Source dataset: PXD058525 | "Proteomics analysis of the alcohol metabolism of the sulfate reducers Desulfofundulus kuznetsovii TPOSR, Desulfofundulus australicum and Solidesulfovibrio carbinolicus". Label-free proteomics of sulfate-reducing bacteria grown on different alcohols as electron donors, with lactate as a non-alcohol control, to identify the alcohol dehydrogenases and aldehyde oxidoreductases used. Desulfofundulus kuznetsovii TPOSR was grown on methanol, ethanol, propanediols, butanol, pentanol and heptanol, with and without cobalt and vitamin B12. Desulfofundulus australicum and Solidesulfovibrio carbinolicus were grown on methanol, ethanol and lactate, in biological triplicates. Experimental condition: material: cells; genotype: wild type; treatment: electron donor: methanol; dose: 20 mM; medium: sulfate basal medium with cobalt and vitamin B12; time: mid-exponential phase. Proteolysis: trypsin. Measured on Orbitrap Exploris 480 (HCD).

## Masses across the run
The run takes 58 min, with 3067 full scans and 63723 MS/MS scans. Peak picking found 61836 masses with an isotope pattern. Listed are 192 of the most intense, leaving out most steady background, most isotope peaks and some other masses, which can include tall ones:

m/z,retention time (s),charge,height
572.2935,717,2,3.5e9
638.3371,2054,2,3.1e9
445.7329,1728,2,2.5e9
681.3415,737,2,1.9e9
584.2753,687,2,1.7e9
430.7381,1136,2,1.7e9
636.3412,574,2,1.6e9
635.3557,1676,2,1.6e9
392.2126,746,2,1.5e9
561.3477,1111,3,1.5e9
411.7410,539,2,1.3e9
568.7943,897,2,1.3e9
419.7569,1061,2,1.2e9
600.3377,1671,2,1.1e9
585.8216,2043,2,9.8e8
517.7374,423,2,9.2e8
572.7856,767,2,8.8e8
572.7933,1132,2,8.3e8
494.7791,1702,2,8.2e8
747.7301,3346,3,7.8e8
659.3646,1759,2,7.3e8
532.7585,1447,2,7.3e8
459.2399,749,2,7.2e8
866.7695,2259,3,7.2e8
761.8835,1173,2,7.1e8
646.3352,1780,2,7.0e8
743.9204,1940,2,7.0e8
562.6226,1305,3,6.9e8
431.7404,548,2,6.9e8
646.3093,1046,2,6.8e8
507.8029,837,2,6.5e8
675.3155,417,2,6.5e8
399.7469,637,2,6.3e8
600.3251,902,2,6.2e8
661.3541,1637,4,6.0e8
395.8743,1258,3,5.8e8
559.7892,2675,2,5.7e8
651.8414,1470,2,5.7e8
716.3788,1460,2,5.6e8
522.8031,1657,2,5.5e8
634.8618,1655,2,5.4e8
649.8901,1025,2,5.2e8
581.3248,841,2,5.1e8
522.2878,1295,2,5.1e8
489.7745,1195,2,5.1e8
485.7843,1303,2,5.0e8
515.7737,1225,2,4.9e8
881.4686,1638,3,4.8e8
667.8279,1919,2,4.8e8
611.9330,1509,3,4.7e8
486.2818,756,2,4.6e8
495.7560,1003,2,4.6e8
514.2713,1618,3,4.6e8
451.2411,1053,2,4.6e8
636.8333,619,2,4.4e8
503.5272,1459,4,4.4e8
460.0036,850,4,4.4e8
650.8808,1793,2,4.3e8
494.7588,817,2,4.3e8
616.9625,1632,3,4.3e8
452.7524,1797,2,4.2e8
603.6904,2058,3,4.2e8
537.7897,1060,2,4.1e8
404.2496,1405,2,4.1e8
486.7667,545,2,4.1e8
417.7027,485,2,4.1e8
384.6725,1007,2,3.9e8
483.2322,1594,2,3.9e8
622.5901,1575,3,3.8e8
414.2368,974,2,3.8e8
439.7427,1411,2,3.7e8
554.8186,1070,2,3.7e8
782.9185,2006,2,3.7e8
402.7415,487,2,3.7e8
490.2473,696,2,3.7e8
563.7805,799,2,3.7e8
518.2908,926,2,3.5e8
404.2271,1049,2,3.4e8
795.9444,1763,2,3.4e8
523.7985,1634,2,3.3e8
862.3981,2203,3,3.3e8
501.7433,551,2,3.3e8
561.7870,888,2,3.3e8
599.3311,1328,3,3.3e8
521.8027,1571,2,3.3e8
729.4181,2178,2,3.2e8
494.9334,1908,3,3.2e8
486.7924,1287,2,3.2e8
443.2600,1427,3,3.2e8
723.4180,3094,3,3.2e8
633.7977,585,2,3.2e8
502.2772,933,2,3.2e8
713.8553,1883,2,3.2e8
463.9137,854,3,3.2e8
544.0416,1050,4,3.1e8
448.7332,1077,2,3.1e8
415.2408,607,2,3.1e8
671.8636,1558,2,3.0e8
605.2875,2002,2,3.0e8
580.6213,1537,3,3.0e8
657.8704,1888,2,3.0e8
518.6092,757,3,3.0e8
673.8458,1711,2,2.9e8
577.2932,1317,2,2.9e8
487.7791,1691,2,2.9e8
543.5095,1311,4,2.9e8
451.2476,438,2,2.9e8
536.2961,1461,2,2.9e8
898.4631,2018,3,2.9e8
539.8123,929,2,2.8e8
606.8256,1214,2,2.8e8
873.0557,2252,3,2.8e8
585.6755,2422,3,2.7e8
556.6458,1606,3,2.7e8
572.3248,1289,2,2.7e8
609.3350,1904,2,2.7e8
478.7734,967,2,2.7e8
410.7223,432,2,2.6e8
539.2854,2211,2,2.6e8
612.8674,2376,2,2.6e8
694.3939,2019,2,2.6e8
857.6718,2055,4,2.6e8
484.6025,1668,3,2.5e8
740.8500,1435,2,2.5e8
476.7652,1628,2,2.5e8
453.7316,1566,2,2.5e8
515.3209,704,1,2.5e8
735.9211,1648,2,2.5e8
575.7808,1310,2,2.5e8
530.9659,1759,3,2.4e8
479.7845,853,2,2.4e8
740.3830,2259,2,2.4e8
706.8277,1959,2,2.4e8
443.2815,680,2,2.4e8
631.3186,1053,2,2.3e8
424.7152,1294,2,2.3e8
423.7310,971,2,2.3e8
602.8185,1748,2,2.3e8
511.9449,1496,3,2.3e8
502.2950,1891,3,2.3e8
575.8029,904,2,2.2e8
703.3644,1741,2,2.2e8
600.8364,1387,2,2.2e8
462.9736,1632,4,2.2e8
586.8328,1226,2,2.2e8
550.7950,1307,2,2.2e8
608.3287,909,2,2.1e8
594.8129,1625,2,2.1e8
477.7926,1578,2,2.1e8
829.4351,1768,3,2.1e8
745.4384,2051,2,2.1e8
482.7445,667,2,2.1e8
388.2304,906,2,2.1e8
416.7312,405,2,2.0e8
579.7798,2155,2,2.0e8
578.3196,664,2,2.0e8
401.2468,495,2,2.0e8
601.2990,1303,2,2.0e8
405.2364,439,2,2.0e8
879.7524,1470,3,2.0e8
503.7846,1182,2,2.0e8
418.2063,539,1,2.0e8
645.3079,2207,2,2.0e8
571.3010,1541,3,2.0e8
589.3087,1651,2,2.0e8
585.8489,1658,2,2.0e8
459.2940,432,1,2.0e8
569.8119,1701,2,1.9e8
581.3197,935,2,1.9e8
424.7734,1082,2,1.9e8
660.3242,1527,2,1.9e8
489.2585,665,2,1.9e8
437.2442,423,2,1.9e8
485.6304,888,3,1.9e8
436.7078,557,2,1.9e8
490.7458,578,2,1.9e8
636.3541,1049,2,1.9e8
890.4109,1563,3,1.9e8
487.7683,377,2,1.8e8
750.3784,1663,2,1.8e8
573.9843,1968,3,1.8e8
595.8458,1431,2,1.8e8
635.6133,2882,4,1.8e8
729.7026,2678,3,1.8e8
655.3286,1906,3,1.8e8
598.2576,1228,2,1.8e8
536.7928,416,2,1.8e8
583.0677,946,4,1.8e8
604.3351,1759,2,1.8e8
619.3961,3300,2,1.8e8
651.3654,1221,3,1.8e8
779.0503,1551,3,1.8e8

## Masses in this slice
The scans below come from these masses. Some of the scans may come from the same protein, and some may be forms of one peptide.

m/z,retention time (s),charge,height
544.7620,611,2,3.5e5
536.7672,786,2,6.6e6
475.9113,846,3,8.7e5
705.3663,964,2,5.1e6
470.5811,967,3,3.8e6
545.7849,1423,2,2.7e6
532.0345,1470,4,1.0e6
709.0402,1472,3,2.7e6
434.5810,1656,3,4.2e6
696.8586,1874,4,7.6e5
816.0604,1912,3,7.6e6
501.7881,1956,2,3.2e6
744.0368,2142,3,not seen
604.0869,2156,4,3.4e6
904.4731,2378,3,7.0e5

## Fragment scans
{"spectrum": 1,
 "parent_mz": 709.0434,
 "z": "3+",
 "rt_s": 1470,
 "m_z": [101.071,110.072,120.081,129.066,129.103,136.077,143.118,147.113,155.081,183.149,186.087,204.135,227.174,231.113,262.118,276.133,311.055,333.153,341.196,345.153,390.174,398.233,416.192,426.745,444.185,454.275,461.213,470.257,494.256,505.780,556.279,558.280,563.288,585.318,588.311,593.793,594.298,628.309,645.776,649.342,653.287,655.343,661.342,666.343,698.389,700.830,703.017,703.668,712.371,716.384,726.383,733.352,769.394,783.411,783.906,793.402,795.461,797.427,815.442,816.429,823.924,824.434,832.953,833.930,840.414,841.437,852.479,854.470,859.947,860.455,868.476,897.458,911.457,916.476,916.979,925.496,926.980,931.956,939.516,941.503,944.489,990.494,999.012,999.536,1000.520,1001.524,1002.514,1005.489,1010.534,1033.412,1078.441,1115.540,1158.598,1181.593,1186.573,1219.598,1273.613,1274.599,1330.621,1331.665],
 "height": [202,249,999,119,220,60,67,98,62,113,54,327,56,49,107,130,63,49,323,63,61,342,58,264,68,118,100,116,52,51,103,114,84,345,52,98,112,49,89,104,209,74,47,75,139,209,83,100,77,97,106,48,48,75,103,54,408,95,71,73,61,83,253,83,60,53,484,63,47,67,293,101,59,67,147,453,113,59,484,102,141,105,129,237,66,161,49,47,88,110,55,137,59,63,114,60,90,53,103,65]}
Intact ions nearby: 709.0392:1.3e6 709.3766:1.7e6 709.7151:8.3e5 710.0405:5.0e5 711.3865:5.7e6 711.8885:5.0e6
Likeliest peptide: GAFNAVRVEGNASGPIMLHGK
Match probability: 99%
Other contenders: nothing close
Source protein: Homoserine dehydrogenase (C3Y92_13275, A0A4P6HM87, Solidesulfovibrio carbinolicus)
Fragment ions: a2 (101.071) | imm(H) (110.072) | imm(F) (120.081) | b2 (129.066) | y1-18 (129.103) | y1 (147.113) | GP internal (155.081) | NA internal (186.087) | y2 (204.135) | FN internal (262.118) | b3 (276.133) | AFN internal (333.153) | y3 (341.196) | b4 (390.174) | y7^2+ (398.233) | y8^2+ (426.745) | b5-17 (444.185) | y4 (454.275) | b5 (461.213) | y9^2+ (470.257) | y10^2+ (505.780) | b11^2+ (558.280) | y5 (585.318) | b12^2+ (593.793) | b12^2+ isotope (594.298) | b13-18^2+ (628.309) | y6 (698.389) | b7 (716.384) | y15^2+ (783.411) | y7 (795.461) | b8-18 (797.427) | b8 (815.442) | y16-17^2+ (824.434) | y16^2+ (832.953) | y8 (852.479) | y17-17^2+ (859.947) | y17-17^2+ isotope (860.455) | y17^2+ (868.476) | y18-18^2+ (916.476) | y18-17^2+ (916.979) | y18^2+ (925.496) | y9 (939.516) | b9 (944.489) | y19-17^2+ (990.494) | y19^2+ (999.012) | b10 (1001.524) | y10 (1010.534) | b11 (1115.540) | a12 (1158.598) | y12 (1181.593) | b12 (1186.573) | b13 (1273.613)

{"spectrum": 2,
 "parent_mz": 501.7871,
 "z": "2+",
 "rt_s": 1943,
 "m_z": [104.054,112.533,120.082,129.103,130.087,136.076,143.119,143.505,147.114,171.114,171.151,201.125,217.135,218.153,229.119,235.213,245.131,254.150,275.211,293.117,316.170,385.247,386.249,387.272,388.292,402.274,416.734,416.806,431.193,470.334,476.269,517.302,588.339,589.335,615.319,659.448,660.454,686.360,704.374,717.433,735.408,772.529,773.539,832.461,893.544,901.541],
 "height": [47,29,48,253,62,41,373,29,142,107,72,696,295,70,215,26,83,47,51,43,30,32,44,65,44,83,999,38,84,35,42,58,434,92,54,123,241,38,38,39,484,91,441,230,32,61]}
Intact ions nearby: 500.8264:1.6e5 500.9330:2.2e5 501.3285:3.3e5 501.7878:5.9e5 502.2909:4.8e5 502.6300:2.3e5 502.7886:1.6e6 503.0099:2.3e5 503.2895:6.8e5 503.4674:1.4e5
Likeliest peptide: GLPFADALAK
Match probability: 99%
Other contenders: nothing close
Source protein: Homoserine dehydrogenase (C3Y92_13275, A0A4P6HM87, Solidesulfovibrio carbinolicus)
Fragment ions: imm(F) (120.082) | y1-18 (129.103) | y1-17 (130.087) | a2 (143.119) | y1 (147.114) | b2 (171.114) | y2-17 (201.125) | PF-28 internal (217.135) | y2 (218.153) | PF internal (245.131) | PFA internal (316.170) | y4-17 (385.247) | y4 (402.274) | y8^2+ (416.734) | PFAD internal (431.193) | y5 (517.302) | y6 (588.339) | PFADAL internal (615.319) | y7 (735.408) | y8 (832.461)

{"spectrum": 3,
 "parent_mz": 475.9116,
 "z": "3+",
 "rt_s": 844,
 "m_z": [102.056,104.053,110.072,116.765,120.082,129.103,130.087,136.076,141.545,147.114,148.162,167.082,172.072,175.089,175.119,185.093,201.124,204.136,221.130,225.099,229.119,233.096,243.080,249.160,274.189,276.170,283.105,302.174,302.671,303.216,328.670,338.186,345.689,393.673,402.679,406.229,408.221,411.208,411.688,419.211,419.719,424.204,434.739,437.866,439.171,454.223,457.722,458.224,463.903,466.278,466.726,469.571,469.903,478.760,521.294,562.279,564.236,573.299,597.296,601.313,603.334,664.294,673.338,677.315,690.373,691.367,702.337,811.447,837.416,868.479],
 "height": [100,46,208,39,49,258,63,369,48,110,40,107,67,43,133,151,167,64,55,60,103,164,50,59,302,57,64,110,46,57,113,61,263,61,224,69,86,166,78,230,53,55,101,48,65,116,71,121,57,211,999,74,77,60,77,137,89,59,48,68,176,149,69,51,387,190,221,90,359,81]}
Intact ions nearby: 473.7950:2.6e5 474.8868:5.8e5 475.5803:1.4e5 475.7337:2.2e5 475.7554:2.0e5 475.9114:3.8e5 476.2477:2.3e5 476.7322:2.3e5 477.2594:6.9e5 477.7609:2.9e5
Likeliest peptide: VEGNASGPIM(+15.99)LHGK
Match probability: 90%
Other contenders: nothing close
Source protein: Homoserine dehydrogenase (C3Y92_13275, A0A4P6HM87, Solidesulfovibrio carbinolicus)
Fragment ions: imm(E) (102.056) | imm(M) (104.053) | imm(H) (110.072) | y1-18 (129.103) | y1-17 (130.087) | y1 (147.114) | a2 (201.124) | y2 (204.136) | b2 (229.119) | y7^2+ (406.229) | y8^2+ (434.739) | precursor-18^3+ (469.903) | y11-17^2+ (562.279) | y5 (601.313) | y7 (811.447) | y8 (868.479)

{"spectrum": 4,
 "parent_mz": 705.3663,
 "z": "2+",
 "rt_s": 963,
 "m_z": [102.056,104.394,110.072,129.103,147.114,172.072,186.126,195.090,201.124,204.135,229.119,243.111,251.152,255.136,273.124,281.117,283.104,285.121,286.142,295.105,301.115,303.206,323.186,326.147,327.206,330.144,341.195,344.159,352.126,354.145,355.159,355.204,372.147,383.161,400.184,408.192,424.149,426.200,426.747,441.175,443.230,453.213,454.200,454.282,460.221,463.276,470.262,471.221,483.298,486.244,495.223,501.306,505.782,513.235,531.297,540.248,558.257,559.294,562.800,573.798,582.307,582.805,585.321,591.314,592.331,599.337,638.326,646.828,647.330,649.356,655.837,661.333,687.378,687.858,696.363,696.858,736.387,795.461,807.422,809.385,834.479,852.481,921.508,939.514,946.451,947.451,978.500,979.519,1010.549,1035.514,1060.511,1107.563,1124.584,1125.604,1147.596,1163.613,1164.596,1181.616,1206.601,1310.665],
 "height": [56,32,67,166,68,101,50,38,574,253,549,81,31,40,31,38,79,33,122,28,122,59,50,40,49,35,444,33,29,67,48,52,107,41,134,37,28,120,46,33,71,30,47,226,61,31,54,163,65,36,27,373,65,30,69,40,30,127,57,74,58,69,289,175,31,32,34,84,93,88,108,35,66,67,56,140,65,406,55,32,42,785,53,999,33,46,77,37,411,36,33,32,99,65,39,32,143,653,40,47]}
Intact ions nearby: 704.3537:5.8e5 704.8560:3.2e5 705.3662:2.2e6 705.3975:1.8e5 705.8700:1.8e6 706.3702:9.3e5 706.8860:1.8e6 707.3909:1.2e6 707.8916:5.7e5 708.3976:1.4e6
Relative to scan 3, the neutral mass is about 15.99 Da lighter. Shared peaks include scan 3's b2, y1 and y2. Shifted by that mass, divided by the ion's charge: scan 3's y5 to 585.321, y7 to 795.461, y8 to 852.481, y8^2+ to 426.747.
Likeliest peptide: VEGNASGPIMLHGK
Match probability: 99%
Other contenders: nothing close
Source protein: Homoserine dehydrogenase (C3Y92_13275, A0A4P6HM87, Solidesulfovibrio carbinolicus)
Fragment ions: imm(E) (102.056) | imm(H) (110.072) | y1-18 (129.103) | y1 (147.114) | GN internal (172.072) | y2-18 (186.126) | HG internal (195.090) | a2 (201.124) | y2 (204.135) | b2 (229.119) | GNA internal (243.111) | LH internal (251.152) | EGN-18 internal (283.104) | b3 (286.142) | EGN internal (301.115) | y3-18 (323.186) | GNAS internal (330.144) | y3 (341.195) | b4-17 (383.161) | b4 (400.184) | y8^2+ (426.747) | a5 (443.230) | b5-18 (453.213) | b5-17 (454.200) | y4 (454.282) | y9^2+ (470.262) | b5 (471.221) | y10^2+ (505.782) | b6-18 (540.248) | b6 (558.257) | y11^2+ (562.800) | y12-18^2+ (582.307) | y12-17^2+ (582.805) | y5 (585.321) | y12^2+ (591.314) | PIMLH internal (592.331) | y13-18^2+ (646.828) | y13-17^2+ (647.330) | PIMLHG internal (649.356) | y13^2+ (655.837) | precursor-18^2+ (696.363) | precursor-17^2+ (696.858) | y7 (795.461) | y8 (852.481) | y9-18 (921.508) | y9 (939.514) | y10 (1010.549) | y11-17 (1107.563) | y11 (1124.584) | y12-18 (1163.613) | y12-17 (1164.596) | y12 (1181.616) | b12 (1206.601) | y13 (1310.665)

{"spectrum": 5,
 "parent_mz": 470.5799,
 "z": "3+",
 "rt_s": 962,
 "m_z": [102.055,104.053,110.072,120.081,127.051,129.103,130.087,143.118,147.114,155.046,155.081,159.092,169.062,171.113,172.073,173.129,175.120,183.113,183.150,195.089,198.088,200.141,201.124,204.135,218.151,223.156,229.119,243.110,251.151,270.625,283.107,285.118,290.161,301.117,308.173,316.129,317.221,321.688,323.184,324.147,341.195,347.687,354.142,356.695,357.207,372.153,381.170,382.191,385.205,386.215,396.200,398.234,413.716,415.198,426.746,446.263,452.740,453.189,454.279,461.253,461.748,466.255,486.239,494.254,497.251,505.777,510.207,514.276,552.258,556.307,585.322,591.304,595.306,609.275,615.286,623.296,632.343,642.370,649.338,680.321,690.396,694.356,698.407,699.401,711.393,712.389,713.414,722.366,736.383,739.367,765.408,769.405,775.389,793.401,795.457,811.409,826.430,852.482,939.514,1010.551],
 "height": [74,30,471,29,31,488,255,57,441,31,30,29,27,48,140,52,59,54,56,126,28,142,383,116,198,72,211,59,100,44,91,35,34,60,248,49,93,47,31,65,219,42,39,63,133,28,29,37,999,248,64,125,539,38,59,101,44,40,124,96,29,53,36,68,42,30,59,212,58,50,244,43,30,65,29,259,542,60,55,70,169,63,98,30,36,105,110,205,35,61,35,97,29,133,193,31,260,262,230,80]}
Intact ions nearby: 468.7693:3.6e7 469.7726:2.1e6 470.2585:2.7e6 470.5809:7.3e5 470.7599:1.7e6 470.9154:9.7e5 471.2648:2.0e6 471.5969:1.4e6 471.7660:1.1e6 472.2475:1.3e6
Same neutral mass as scan 4, in a different charge state and at about the same time. The peaks in common include that scan's y4, y5, y7, y8, y8^2+, y9, y10 and y10^2+.
Likeliest peptide: VEGNASGPIMLHGK
Match probability: 99%
Other contenders: nothing close
Source protein: Homoserine dehydrogenase (C3Y92_13275, A0A4P6HM87, Solidesulfovibrio carbinolicus)
Fragment ions: imm(E) (102.055) | imm(M) (104.053) | imm(H) (110.072) | y1-18 (129.103) | y1-17 (130.087) | y1 (147.114) | a2 (201.124) | y2 (204.135) | b2 (229.119) | GNA internal (243.110) | EGN-18 internal (283.107) | EGN internal (301.117) | LHG internal (308.173) | y3-18 (323.184) | y3 (341.195) | EGNA internal (372.153) | MLH internal (382.191) | y7^2+ (398.234) | y8^2+ (426.746) | y4 (454.279) | y9-18^2+ (461.253) | y9-17^2+ (461.748) | y10^2+ (505.777) | y5 (585.322) | y6 (698.407) | y7 (795.457) | y8 (852.482) | y9 (939.514) | y10 (1010.551)

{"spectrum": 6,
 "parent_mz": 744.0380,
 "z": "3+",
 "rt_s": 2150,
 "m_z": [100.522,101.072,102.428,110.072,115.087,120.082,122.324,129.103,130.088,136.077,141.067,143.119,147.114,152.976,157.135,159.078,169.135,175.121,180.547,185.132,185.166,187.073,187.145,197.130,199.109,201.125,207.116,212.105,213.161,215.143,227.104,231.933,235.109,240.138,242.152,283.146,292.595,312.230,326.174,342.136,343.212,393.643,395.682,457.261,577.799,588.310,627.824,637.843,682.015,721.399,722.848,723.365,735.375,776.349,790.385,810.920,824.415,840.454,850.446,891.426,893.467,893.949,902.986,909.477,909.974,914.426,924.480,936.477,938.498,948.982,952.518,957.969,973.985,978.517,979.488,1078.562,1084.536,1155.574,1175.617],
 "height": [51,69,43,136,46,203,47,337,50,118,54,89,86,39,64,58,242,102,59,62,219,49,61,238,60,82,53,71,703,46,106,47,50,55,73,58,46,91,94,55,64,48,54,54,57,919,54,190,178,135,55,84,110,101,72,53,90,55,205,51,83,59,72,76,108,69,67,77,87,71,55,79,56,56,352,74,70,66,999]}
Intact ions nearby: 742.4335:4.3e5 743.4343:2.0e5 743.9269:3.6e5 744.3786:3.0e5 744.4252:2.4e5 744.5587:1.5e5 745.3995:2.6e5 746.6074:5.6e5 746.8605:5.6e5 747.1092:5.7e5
Likeliest peptide: GEPEDGYVSIVFLTHEAPNR
Match probability: 90%
Other contenders: nothing close
Source protein: Homoserine dehydrogenase (C3Y92_13275, A0A4P6HM87, Solidesulfovibrio carbinolicus)
Fragment ions: imm(H) (110.072) | imm(F) (120.082) | imm(Y) (136.077) | a2 (159.078) | y1 (175.121) | b2 (187.073) | y4 (457.261) | y18^3+ (682.015) | y6 (723.365) | y7 (824.415) | y16^2+ (909.477) | y16^2+ isotope (909.974) | y17^2+ (973.985)

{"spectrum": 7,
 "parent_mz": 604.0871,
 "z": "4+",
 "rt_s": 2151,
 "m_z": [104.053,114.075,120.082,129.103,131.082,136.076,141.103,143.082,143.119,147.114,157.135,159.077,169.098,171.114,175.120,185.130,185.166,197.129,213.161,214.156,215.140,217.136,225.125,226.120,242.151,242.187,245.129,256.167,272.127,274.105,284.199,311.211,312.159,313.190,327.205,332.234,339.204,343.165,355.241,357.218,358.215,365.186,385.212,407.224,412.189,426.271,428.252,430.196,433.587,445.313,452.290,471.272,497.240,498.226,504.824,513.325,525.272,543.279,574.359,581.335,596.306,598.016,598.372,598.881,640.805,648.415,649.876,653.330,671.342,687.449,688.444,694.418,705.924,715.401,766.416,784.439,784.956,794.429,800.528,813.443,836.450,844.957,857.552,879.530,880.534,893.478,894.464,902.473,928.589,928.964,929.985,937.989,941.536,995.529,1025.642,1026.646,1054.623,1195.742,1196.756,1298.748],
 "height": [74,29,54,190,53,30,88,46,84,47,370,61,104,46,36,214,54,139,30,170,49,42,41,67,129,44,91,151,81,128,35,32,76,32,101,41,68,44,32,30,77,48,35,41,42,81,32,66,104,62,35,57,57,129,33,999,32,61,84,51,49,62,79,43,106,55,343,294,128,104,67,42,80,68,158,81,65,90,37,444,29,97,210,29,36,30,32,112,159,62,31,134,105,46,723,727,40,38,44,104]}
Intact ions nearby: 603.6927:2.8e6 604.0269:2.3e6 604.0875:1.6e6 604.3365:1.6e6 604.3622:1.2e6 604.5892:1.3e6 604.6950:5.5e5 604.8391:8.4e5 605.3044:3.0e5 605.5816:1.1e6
Likeliest peptide: AIAAVLADTGTMPFIKPGTVHFR
Match probability: 99%
Other contenders: nothing close
Source protein: Homoserine dehydrogenase (C3Y92_13275, A0A4P6HM87, Solidesulfovibrio carbinolicus)
Fragment ions: imm(M) (104.053) | imm(F) (120.082) | a2 (157.135) | y1 (175.120) | b2 (185.130) | b3 (256.167) | DTG internal (274.105) | AVL internal (284.199) | b4 (327.205) | PFI internal (358.215) | y7^2+ (407.224) | b5 (426.271) | y11^3+ (433.587) | y8^2+ (471.272) | y11^2+ (649.876) | y12^2+ (715.401) | y14^2+ (794.429) | y7 (813.443) | y15-17^2+ (836.450) | y15^2+ (844.957) | y16^2+ (902.473) | y17^2+ (937.989) | y8 (941.536) | y9 (1054.623) | y11 (1298.748)
Likely co-fragmented peptide: QLSADVGIPAGLIELGKK/3 at m/z 603.69, with y1 (147.114) | b2 (242.151) | y3 (332.234) | y4 (445.313) | y5 (574.359) | b7 (671.342) | y6 (687.449) | y7 (800.528) | y8 (857.552) | y9 (928.589) | y10 (1025.642) | y12 (1195.742)

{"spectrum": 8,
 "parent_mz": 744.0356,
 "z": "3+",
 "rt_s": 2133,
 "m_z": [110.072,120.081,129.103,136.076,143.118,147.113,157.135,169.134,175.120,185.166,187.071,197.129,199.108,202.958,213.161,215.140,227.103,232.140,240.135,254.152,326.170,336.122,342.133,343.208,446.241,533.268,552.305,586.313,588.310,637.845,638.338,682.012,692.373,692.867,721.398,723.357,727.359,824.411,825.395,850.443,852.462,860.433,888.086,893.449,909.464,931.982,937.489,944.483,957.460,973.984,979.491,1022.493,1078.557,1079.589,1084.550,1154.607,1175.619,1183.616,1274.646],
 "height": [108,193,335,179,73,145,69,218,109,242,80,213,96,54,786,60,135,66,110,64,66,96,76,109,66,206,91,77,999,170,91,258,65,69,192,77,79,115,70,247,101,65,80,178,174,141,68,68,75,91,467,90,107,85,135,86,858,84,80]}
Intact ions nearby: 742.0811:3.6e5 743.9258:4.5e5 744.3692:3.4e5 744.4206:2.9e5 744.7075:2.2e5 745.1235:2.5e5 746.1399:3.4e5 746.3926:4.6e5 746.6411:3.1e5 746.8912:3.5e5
Same precursor as scan 6 and at about the same time. Recurring here: that scan's b2, y1, y6, y7, y16^2+, y17^2+ and y18^3+.
Likeliest peptide: GEPEDGYVSIVFLTHEAPNR
Match probability: 99%
Other contenders: nothing close
Source protein: Homoserine dehydrogenase (C3Y92_13275, A0A4P6HM87, Solidesulfovibrio carbinolicus)
Fragment ions: imm(H) (110.072) | imm(F) (120.081) | imm(Y) (136.076) | y1 (175.120) | b2 (187.071) | y18^3+ (682.012) | y12^2+ (692.373) | y6 (723.357) | y7 (824.411) | y16^2+ (909.464) | y8 (937.489) | y17^2+ (973.984) | y18^2+ (1022.493) | y9 (1084.550) | y10 (1183.616)
Likely co-fragmented peptide: VLVPVEEGGSVVFR/2 at m/z 743.92, with b2 (213.161) | y7 (721.398) | y8 (850.443) | y9 (979.491) | y10 (1078.557)

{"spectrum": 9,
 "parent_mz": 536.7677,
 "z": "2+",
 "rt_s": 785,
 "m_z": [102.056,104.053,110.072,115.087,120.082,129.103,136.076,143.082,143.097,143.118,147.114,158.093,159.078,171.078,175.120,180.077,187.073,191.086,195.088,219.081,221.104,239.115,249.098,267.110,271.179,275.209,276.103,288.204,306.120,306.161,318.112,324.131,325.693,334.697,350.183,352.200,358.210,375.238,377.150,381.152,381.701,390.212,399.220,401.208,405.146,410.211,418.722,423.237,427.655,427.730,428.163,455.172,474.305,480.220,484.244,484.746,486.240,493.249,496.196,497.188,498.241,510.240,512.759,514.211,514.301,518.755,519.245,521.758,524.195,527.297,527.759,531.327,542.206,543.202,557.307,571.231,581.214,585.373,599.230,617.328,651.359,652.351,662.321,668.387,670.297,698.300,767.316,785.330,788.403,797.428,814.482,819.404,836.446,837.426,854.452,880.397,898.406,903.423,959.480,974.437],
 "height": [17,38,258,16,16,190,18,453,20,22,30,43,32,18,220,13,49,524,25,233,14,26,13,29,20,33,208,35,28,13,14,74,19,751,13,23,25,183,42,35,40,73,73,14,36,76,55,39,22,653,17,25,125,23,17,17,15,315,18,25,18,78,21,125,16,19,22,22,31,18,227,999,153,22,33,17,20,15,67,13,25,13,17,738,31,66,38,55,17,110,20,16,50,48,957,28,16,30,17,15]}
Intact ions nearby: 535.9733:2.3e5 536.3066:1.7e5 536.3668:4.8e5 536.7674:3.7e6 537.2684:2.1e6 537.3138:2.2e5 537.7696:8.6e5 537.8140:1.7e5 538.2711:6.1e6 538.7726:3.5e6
Likeliest peptide: SMGEHGVSIR
Match probability: 99%
Other contenders: nothing close
Source protein: Homoserine dehydrogenase (C3Y92_13275, A0A4P6HM87, Solidesulfovibrio carbinolicus)
Fragment ions: imm(E) (102.056) | imm(M) (104.053) | imm(H) (110.072) | y1-17 (158.093) | GE-28 internal (159.078) | y1 (175.120) | GE internal (187.073) | a2 (191.086) | HG internal (195.088) | b2 (219.081) | EH-28 internal (239.115) | EH-18 internal (249.098) | EH internal (267.110) | y2-17 (271.179) | b3 (276.103) | y2 (288.204) | GEH-18 internal (306.120) | MGE internal (318.112) | GEH internal (324.131) | y6-18^2+ (325.693) | y6^2+ (334.697) | y3-17 (358.210) | y3 (375.238) | a4 (377.150) | GEHG internal (381.152) | y7-18^2+ (390.212) | y7^2+ (399.220) | b4 (405.146) | y8-18^2+ (418.722) | y8^2+ (427.730) | MGEH internal (455.172) | y4 (474.305) | y9-18^2+ (484.244) | y9-18^2+ isotope (484.746) | y9^2+ (493.249) | a5 (514.211) | y5-17 (514.301) | b5-18 (524.195) | precursor-18^2+ (527.759) | y5 (531.327) | b5 (542.206) | a6 (571.231) | b6-18 (581.214) | b6 (599.230) | y6-17 (651.359) | y6 (668.387) | a7 (670.297) | b7 (698.300) | b8-18 (767.316) | b8 (785.330) | y7 (797.428) | y8-18 (836.446) | y8-17 (837.426) | y8 (854.452) | b9-18 (880.397) | b9 (898.406)

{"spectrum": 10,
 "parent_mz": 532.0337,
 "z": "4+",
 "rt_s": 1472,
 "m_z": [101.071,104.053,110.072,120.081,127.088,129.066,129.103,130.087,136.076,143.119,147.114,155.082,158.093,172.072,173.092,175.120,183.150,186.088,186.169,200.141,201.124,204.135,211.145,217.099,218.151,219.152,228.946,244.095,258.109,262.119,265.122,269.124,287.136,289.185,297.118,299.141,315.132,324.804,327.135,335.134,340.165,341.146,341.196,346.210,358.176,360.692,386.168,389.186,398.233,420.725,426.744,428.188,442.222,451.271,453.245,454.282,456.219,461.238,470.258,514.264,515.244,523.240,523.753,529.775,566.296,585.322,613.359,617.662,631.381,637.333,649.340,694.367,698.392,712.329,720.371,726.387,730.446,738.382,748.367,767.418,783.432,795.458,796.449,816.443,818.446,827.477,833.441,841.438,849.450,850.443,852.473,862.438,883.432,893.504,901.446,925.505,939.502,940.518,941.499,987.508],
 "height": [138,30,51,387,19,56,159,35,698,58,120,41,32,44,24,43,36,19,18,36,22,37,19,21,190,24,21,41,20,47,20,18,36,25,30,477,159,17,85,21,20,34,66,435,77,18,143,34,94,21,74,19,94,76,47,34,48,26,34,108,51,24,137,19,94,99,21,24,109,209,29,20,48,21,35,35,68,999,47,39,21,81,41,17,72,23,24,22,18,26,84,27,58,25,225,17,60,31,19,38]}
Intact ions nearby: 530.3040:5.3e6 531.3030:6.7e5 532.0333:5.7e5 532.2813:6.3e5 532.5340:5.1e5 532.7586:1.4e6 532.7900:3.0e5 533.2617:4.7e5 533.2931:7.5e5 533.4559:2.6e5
Same neutral mass as scan 1, in a different charge state and at about the same time. Shared peaks include that scan's y6, y7, y7^2+, y8, y8^2+, y9, y9^2+ and y18^2+.
Likeliest peptide: GAFNAVRVEGNASGPIMLHGK
Match probability: 99%
Other contenders: nothing close
Source protein: Homoserine dehydrogenase (C3Y92_13275, A0A4P6HM87, Solidesulfovibrio carbinolicus)
Fragment ions: a2 (101.071) | imm(M) (104.053) | imm(H) (110.072) | imm(F) (120.081) | b2 (129.066) | y1-18 (129.103) | y1-17 (130.087) | y1 (147.114) | y2 (204.135) | y3 (341.196) | y7^2+ (398.233) | y8^2+ (426.744) | y4 (454.282) | y9^2+ (470.258) | y5 (585.322) | y6 (698.392) | y7 (795.458) | y8 (852.473) | y18^2+ (925.505) | y9 (939.502)
Likely co-fragmented peptide: YYTADYLR/2 at m/z 532.76, with y1 (175.120) | b2 (327.135) | y3 (451.271) | y4 (566.296) | y5 (637.333) | y6 (738.382) | y7 (901.446)

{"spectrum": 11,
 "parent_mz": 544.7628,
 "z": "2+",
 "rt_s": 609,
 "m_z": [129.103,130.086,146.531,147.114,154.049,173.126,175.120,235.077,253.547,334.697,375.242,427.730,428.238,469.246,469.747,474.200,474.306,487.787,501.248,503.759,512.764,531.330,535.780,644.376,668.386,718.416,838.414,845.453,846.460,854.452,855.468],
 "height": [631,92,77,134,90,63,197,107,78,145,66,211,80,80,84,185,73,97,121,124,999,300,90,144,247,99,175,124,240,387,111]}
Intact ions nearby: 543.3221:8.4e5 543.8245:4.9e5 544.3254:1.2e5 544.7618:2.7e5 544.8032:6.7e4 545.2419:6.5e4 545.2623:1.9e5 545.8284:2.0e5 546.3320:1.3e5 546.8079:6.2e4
Compared with scan 9, the neutral mass is about 15.99 Da heavier. The peaks in common include scan 9's y1, y3, y4, y5, y6, y6^2+, y8 and y8^2+. Shifted by that mass, divided by the ion's charge: that scan's b2 to 235.077, y9^2+ to 501.248.
Likeliest peptide: SM(+15.99)GEHGVSIR
Match probability: 99%
Other contenders: nothing close
Source protein: Homoserine dehydrogenase (C3Y92_13275, A0A4P6HM87, Solidesulfovibrio carbinolicus)
Fragment ions: y1 (175.120) | b2 (235.077) | y6^2+ (334.697) | y3 (375.242) | y8^2+ (427.730) | y9-64^2+ (469.246) | y9-64^2+ isotope (469.747) | y4 (474.306) | y9^2+ (501.248) | precursor-64^2+ (512.764) | y5 (531.330) | y6 (668.386) | y8 (854.452)

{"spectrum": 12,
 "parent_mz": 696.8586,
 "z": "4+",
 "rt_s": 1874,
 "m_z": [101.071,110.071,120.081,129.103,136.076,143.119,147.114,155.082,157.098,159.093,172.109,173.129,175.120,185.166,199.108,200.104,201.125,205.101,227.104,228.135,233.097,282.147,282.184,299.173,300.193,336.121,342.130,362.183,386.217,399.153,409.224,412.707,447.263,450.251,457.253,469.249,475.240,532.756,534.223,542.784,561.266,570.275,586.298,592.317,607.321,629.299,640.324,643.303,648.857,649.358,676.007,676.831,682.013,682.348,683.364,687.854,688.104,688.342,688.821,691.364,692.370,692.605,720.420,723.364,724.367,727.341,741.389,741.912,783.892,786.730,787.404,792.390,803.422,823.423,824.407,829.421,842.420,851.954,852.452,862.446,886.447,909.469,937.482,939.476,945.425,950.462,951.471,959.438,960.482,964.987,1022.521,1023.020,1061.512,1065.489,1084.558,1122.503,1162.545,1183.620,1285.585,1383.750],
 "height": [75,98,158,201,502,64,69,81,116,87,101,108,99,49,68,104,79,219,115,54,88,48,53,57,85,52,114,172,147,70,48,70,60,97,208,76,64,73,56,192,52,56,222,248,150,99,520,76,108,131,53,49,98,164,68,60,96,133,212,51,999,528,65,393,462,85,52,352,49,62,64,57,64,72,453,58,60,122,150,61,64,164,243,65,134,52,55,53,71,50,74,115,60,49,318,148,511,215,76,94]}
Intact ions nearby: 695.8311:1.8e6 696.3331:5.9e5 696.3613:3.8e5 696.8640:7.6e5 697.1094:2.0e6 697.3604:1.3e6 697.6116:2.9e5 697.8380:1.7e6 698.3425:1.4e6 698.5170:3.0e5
Against scan 6, this peptide measures about 554.31 Da heavier. Shared peaks include scan 6's y1, y4, y6, y7, y16^2+ and y18^3+. Shifted by that mass: that scan's b2 to 741.389 (b7 here).
Likeliest peptide: QAVQKGEPEDGYVSIVFLTHEAPNR
Match probability: 99%
Other contenders: nothing close
Source protein: Homoserine dehydrogenase (C3Y92_13275, A0A4P6HM87, Solidesulfovibrio carbinolicus)
Fragment ions: a1 (101.071) | imm(H) (110.071) | imm(F) (120.081) | imm(Y) (136.076) | a2 (172.109) | SI-28 internal (173.129) | y1 (175.120) | EP-28 internal (199.108) | b2 (200.104) | SI internal (201.125) | EP internal (227.104) | VQ internal (228.135) | b3-17 (282.147) | VSI-18 internal (282.184) | b3 (299.173) | VSI internal (300.193) | DGY internal (336.121) | PED internal (342.130) | y6^2+ (362.183) | y3 (386.217) | PEDG internal (399.153) | b4-18 (409.224) | y7^2+ (412.707) | SIVF internal (447.263) | y4 (457.253) | y8^2+ (469.249) | b9-18^2+ (475.240) | b10-18^2+ (532.756) | y9^2+ (542.784) | b11-18^2+ (561.266) | b11^2+ (570.275) | y5 (586.298) | y10^2+ (592.317) | y11^2+ (648.857) | y11^2+ isotope (649.358) | y18^3+ (682.013) | y18^3+ isotope (682.348) | y12-18^2+ (683.364) | y12^2+ (692.370) | precursor-17^4+ (692.605) | y6 (723.364) | b7-17 (724.367) | b7 (741.389) | y13^2+ (741.912) | y21^3+ (786.730) | b15-18^2+ (792.390) | y7 (824.407) | y22^3+ (829.421) | b16-17^2+ (842.420) | y15^2+ (851.954) | y15^2+ isotope (852.452) | y23^3+ (862.446) | y16^2+ (909.469) | y8 (937.482) | b9-17 (950.462) | b9-17 isotope (951.471) | y17-18^2+ (964.987) | y18^2+ (1022.521) | b19-17^2+ (1023.020) | b10-17 (1065.489) | y9 (1084.558) | b11-17 (1122.503) | y10 (1183.620) | b12-17 (1285.585) | y12 (1383.750)

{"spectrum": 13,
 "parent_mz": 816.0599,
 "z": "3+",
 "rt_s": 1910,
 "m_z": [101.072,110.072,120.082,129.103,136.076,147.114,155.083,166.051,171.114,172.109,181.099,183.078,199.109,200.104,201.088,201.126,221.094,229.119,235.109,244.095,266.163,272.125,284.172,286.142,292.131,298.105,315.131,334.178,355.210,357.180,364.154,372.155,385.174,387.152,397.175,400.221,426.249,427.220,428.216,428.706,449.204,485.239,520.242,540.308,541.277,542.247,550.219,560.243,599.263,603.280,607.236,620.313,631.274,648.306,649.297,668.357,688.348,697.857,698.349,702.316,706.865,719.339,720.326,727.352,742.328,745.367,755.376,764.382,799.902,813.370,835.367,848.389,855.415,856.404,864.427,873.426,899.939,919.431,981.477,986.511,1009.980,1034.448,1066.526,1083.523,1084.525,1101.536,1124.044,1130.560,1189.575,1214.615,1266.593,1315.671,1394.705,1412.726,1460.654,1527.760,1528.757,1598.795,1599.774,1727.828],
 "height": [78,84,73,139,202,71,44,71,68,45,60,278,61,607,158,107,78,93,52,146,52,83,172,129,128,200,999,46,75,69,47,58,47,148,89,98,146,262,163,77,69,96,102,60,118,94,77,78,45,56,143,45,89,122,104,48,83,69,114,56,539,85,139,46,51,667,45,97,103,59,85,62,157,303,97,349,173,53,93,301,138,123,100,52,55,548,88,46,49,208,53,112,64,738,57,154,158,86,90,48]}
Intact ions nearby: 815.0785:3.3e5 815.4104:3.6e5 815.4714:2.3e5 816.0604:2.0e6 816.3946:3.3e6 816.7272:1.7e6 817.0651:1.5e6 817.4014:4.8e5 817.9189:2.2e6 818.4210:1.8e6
Likeliest peptide: AQDLGYAEADPTLDIQGFDAAHK
Match probability: 99%
Other contenders: nothing close
Source protein: Homoserine dehydrogenase (C3Y92_13275, A0A4P6HM87, Solidesulfovibrio carbinolicus)
Fragment ions: imm(Q) (101.072) | imm(H) (110.072) | imm(F) (120.082) | y1-18 (129.103) | imm(Y) (136.076) | y1 (147.114) | LG internal (171.114) | a2 (172.109) | PT-18 internal (181.099) | b2-17 (183.078) | PT internal (199.109) | b2 (200.104) | AE internal (201.088) | DL-28 internal (201.126) | GY internal (221.094) | DL internal (229.119) | YA internal (235.109) | QD internal (244.095) | y2-18 (266.163) | AEA internal (272.125) | y2 (284.172) | DLG internal (286.142) | GYA internal (292.131) | b3-17 (298.105) | b3 (315.131) | LGY internal (334.178) | y3 (355.210) | QDL internal (357.180) | YAE internal (364.154) | ADPT internal (385.174) | AEAD internal (387.152) | a4 (400.221) | y4 (426.249) | DPTL internal (427.220) | b4 (428.216) | y8-17^2+ (428.706) | DLGY internal (449.204) | b5 (485.239) | PTLDI internal (540.308) | y5 (541.277) | b6-17 (631.274) | b6 (648.306) | y6 (688.348) | y13-18^2+ (697.857) | y13-17^2+ (698.349) | b7-17 (702.316) | y13^2+ (706.865) | b7 (719.339) | y7-18 (727.352) | y7 (745.367) | y14-18^2+ (755.376) | y14^2+ (764.382) | y15^2+ (799.902) | b8 (848.389) | y8-18 (855.415) | y8-17 (856.404) | y16^2+ (864.427) | y8 (873.426) | y17^2+ (899.939) | b9 (919.431) | y18^2+ (981.477) | y9 (986.511) | y19^2+ (1009.980) | b10 (1034.448) | y20^2+ (1066.526) | y10-18 (1083.523) | y10-17 (1084.525) | y10 (1101.536) | y21^2+ (1124.044) | y11 (1214.615) | y12 (1315.671) | y13-18 (1394.705) | y13 (1412.726) | b14 (1460.654) | y14 (1527.760) | y14 isotope (1528.757) | y15 (1598.795) | y16 (1727.828)

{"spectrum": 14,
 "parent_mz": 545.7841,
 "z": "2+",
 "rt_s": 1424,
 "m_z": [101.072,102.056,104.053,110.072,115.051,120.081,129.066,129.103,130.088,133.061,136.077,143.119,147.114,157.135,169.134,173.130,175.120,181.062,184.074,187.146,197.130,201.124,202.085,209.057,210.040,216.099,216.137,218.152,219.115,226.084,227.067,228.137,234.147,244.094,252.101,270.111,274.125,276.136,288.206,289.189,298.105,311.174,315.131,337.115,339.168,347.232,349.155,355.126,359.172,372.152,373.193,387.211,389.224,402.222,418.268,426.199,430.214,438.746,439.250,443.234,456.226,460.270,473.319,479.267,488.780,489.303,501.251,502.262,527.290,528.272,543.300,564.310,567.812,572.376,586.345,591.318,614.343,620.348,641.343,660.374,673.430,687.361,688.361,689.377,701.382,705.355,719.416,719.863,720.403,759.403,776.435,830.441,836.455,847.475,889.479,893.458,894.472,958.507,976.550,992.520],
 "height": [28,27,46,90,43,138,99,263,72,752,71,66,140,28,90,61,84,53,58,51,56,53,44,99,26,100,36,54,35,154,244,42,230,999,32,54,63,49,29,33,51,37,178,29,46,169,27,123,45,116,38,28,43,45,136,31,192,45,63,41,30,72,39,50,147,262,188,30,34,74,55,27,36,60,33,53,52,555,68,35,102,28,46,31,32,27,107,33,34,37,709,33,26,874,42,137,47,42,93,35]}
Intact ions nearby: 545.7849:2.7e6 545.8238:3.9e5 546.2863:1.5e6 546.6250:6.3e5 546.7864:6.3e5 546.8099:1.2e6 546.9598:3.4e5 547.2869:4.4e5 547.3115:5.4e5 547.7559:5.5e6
Likeliest peptide: DQAGVMAAISK
Match probability: 99%
Other contenders: nothing close
Source protein: Homoserine dehydrogenase (C3Y92_13275, A0A4P6HM87, Solidesulfovibrio carbinolicus)
Fragment ions: imm(Q) (101.072) | imm(M) (104.053) | AG internal (129.066) | y1-18 (129.103) | y1-17 (130.088) | y1 (147.114) | IS-28 internal (173.130) | IS internal (201.124) | a2 (216.099) | y2-18 (216.137) | b2-18 (226.084) | b2-17 (227.067) | AGV internal (228.137) | y2 (234.147) | b2 (244.094) | MAA internal (274.125) | b3-17 (298.105) | b3 (315.131) | y3 (347.232) | b4-17 (355.126) | b4 (372.152) | VMAA internal (373.193) | MAAI internal (387.211) | y4 (418.268) | y10-18^2+ (479.267) | y5 (489.303) | y6 (620.348) | y7 (719.416) | y8-17 (759.403) | y8 (776.435) | y9-17 (830.441) | y9 (847.475) | y10-17 (958.507)

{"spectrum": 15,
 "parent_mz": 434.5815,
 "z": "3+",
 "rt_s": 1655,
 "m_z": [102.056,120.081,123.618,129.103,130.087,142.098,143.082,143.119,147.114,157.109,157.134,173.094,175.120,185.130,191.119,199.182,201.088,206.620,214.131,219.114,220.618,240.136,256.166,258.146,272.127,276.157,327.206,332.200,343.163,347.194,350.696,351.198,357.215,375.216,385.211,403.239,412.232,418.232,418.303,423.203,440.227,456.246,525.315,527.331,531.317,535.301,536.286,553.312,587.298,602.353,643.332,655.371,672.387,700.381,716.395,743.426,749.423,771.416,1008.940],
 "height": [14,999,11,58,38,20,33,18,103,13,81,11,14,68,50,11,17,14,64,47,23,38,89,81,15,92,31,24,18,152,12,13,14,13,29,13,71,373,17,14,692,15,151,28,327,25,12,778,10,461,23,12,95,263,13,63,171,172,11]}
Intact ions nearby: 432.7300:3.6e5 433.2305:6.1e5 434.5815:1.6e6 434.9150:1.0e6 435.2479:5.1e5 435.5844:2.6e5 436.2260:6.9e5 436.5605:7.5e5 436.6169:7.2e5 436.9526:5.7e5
Likeliest peptide: RGPELFALAAEK
Match probability: 99%
Other contenders: nothing close
Source protein: Homoserine dehydrogenase (C3Y92_13275, A0A4P6HM87, Solidesulfovibrio carbinolicus)
Fragment ions: imm(E) (102.056) | imm(F) (120.081) | y1-18 (129.103) | y1-17 (130.087) | AA internal (143.082) | y1 (147.114) | AL-28 internal (157.134) | AE-28 internal (173.094) | AL internal (185.130) | FA-28 internal (191.119) | AE internal (201.088) | b2 (214.131) | FA internal (219.114) | b4^2+ (220.618) | ALA internal (256.166) | y2-18 (258.146) | AAE internal (272.127) | y2 (276.157) | ALAA internal (327.206) | LFA internal (332.200) | y3 (347.194) | b6^2+ (350.696) | y7^2+ (375.216) | LAAE internal (385.211) | FALA internal (403.239) | a4 (412.232) | y4 (418.232) | b4-17 (423.203) | b4 (440.227) | a5 (525.315) | y5 (531.317) | b5-18 (535.301) | b5-17 (536.286) | b5 (553.312) | y6 (602.353) | a6 (672.387) | b6 (700.381) | a7 (743.426) | y7 (749.423) | b7 (771.416)

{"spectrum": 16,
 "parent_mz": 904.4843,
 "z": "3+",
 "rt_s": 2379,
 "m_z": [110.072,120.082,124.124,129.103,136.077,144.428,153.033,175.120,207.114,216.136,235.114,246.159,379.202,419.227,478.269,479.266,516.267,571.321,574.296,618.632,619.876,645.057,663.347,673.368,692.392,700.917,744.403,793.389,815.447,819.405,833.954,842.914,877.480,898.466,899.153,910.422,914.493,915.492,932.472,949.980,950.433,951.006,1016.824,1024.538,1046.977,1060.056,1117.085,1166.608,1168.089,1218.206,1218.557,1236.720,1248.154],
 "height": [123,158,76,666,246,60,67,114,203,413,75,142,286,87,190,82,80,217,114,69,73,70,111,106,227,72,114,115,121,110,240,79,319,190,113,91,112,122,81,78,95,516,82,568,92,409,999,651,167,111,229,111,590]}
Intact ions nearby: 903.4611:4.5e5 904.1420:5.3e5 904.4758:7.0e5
Likeliest peptide: not identified
Part of the spectrum fits: SKYVNAFFSPADREAIVAAVAGAEAR/3 at m/z 904.14, with y1 (175.120) | b2 (216.136) | b4 (478.269) | y6 (574.296) | b6 (663.347) | y7 (673.368) | y8 (744.403)

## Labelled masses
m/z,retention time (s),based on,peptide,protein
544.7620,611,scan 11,SM(+15.99)GEHGVSIR,Homoserine dehydrogenase (A0A4P6HM87)
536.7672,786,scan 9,SMGEHGVSIR,Homoserine dehydrogenase (A0A4P6HM87)
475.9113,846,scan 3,VEGNASGPIM(+15.99)LHGK,Homoserine dehydrogenase (A0A4P6HM87)
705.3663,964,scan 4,VEGNASGPIMLHGK,Homoserine dehydrogenase (A0A4P6HM87)
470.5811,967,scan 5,VEGNASGPIMLHGK,Homoserine dehydrogenase (A0A4P6HM87)
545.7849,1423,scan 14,DQAGVMAAISK,Homoserine dehydrogenase (A0A4P6HM87)
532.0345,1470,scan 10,GAFNAVRVEGNASGPIMLHGK,Homoserine dehydrogenase (A0A4P6HM87)
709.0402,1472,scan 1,GAFNAVRVEGNASGPIMLHGK,Homoserine dehydrogenase (A0A4P6HM87)
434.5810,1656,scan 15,RGPELFALAAEK,Homoserine dehydrogenase (A0A4P6HM87)
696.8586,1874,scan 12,QAVQKGEPEDGYVSIVFLTHEAPNR,Homoserine dehydrogenase (A0A4P6HM87)
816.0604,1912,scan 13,AQDLGYAEADPTLDIQGFDAAHK,Homoserine dehydrogenase (A0A4P6HM87)
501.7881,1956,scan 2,GLPFADALAK,Homoserine dehydrogenase (A0A4P6HM87)
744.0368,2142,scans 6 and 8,GEPEDGYVSIVFLTHEAPNR,Homoserine dehydrogenase (A0A4P6HM87)
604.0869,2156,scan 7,AIAAVLADTGTMPFIKPGTVHFR,Homoserine dehydrogenase (A0A4P6HM87)
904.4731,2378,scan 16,unassigned,-

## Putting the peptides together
- Scans 1, 2, 3, 4, 5, 6, 7, 8, 9, 10, 11, 12, 13, 14 and 15: 10 peptides of Homoserine dehydrogenase (C3Y92_13275, A0A4P6HM87, Solidesulfovibrio carbinolicus). These scans cover residues 117-128, 179-211, 285-305 and 363-431 of its 433 residues.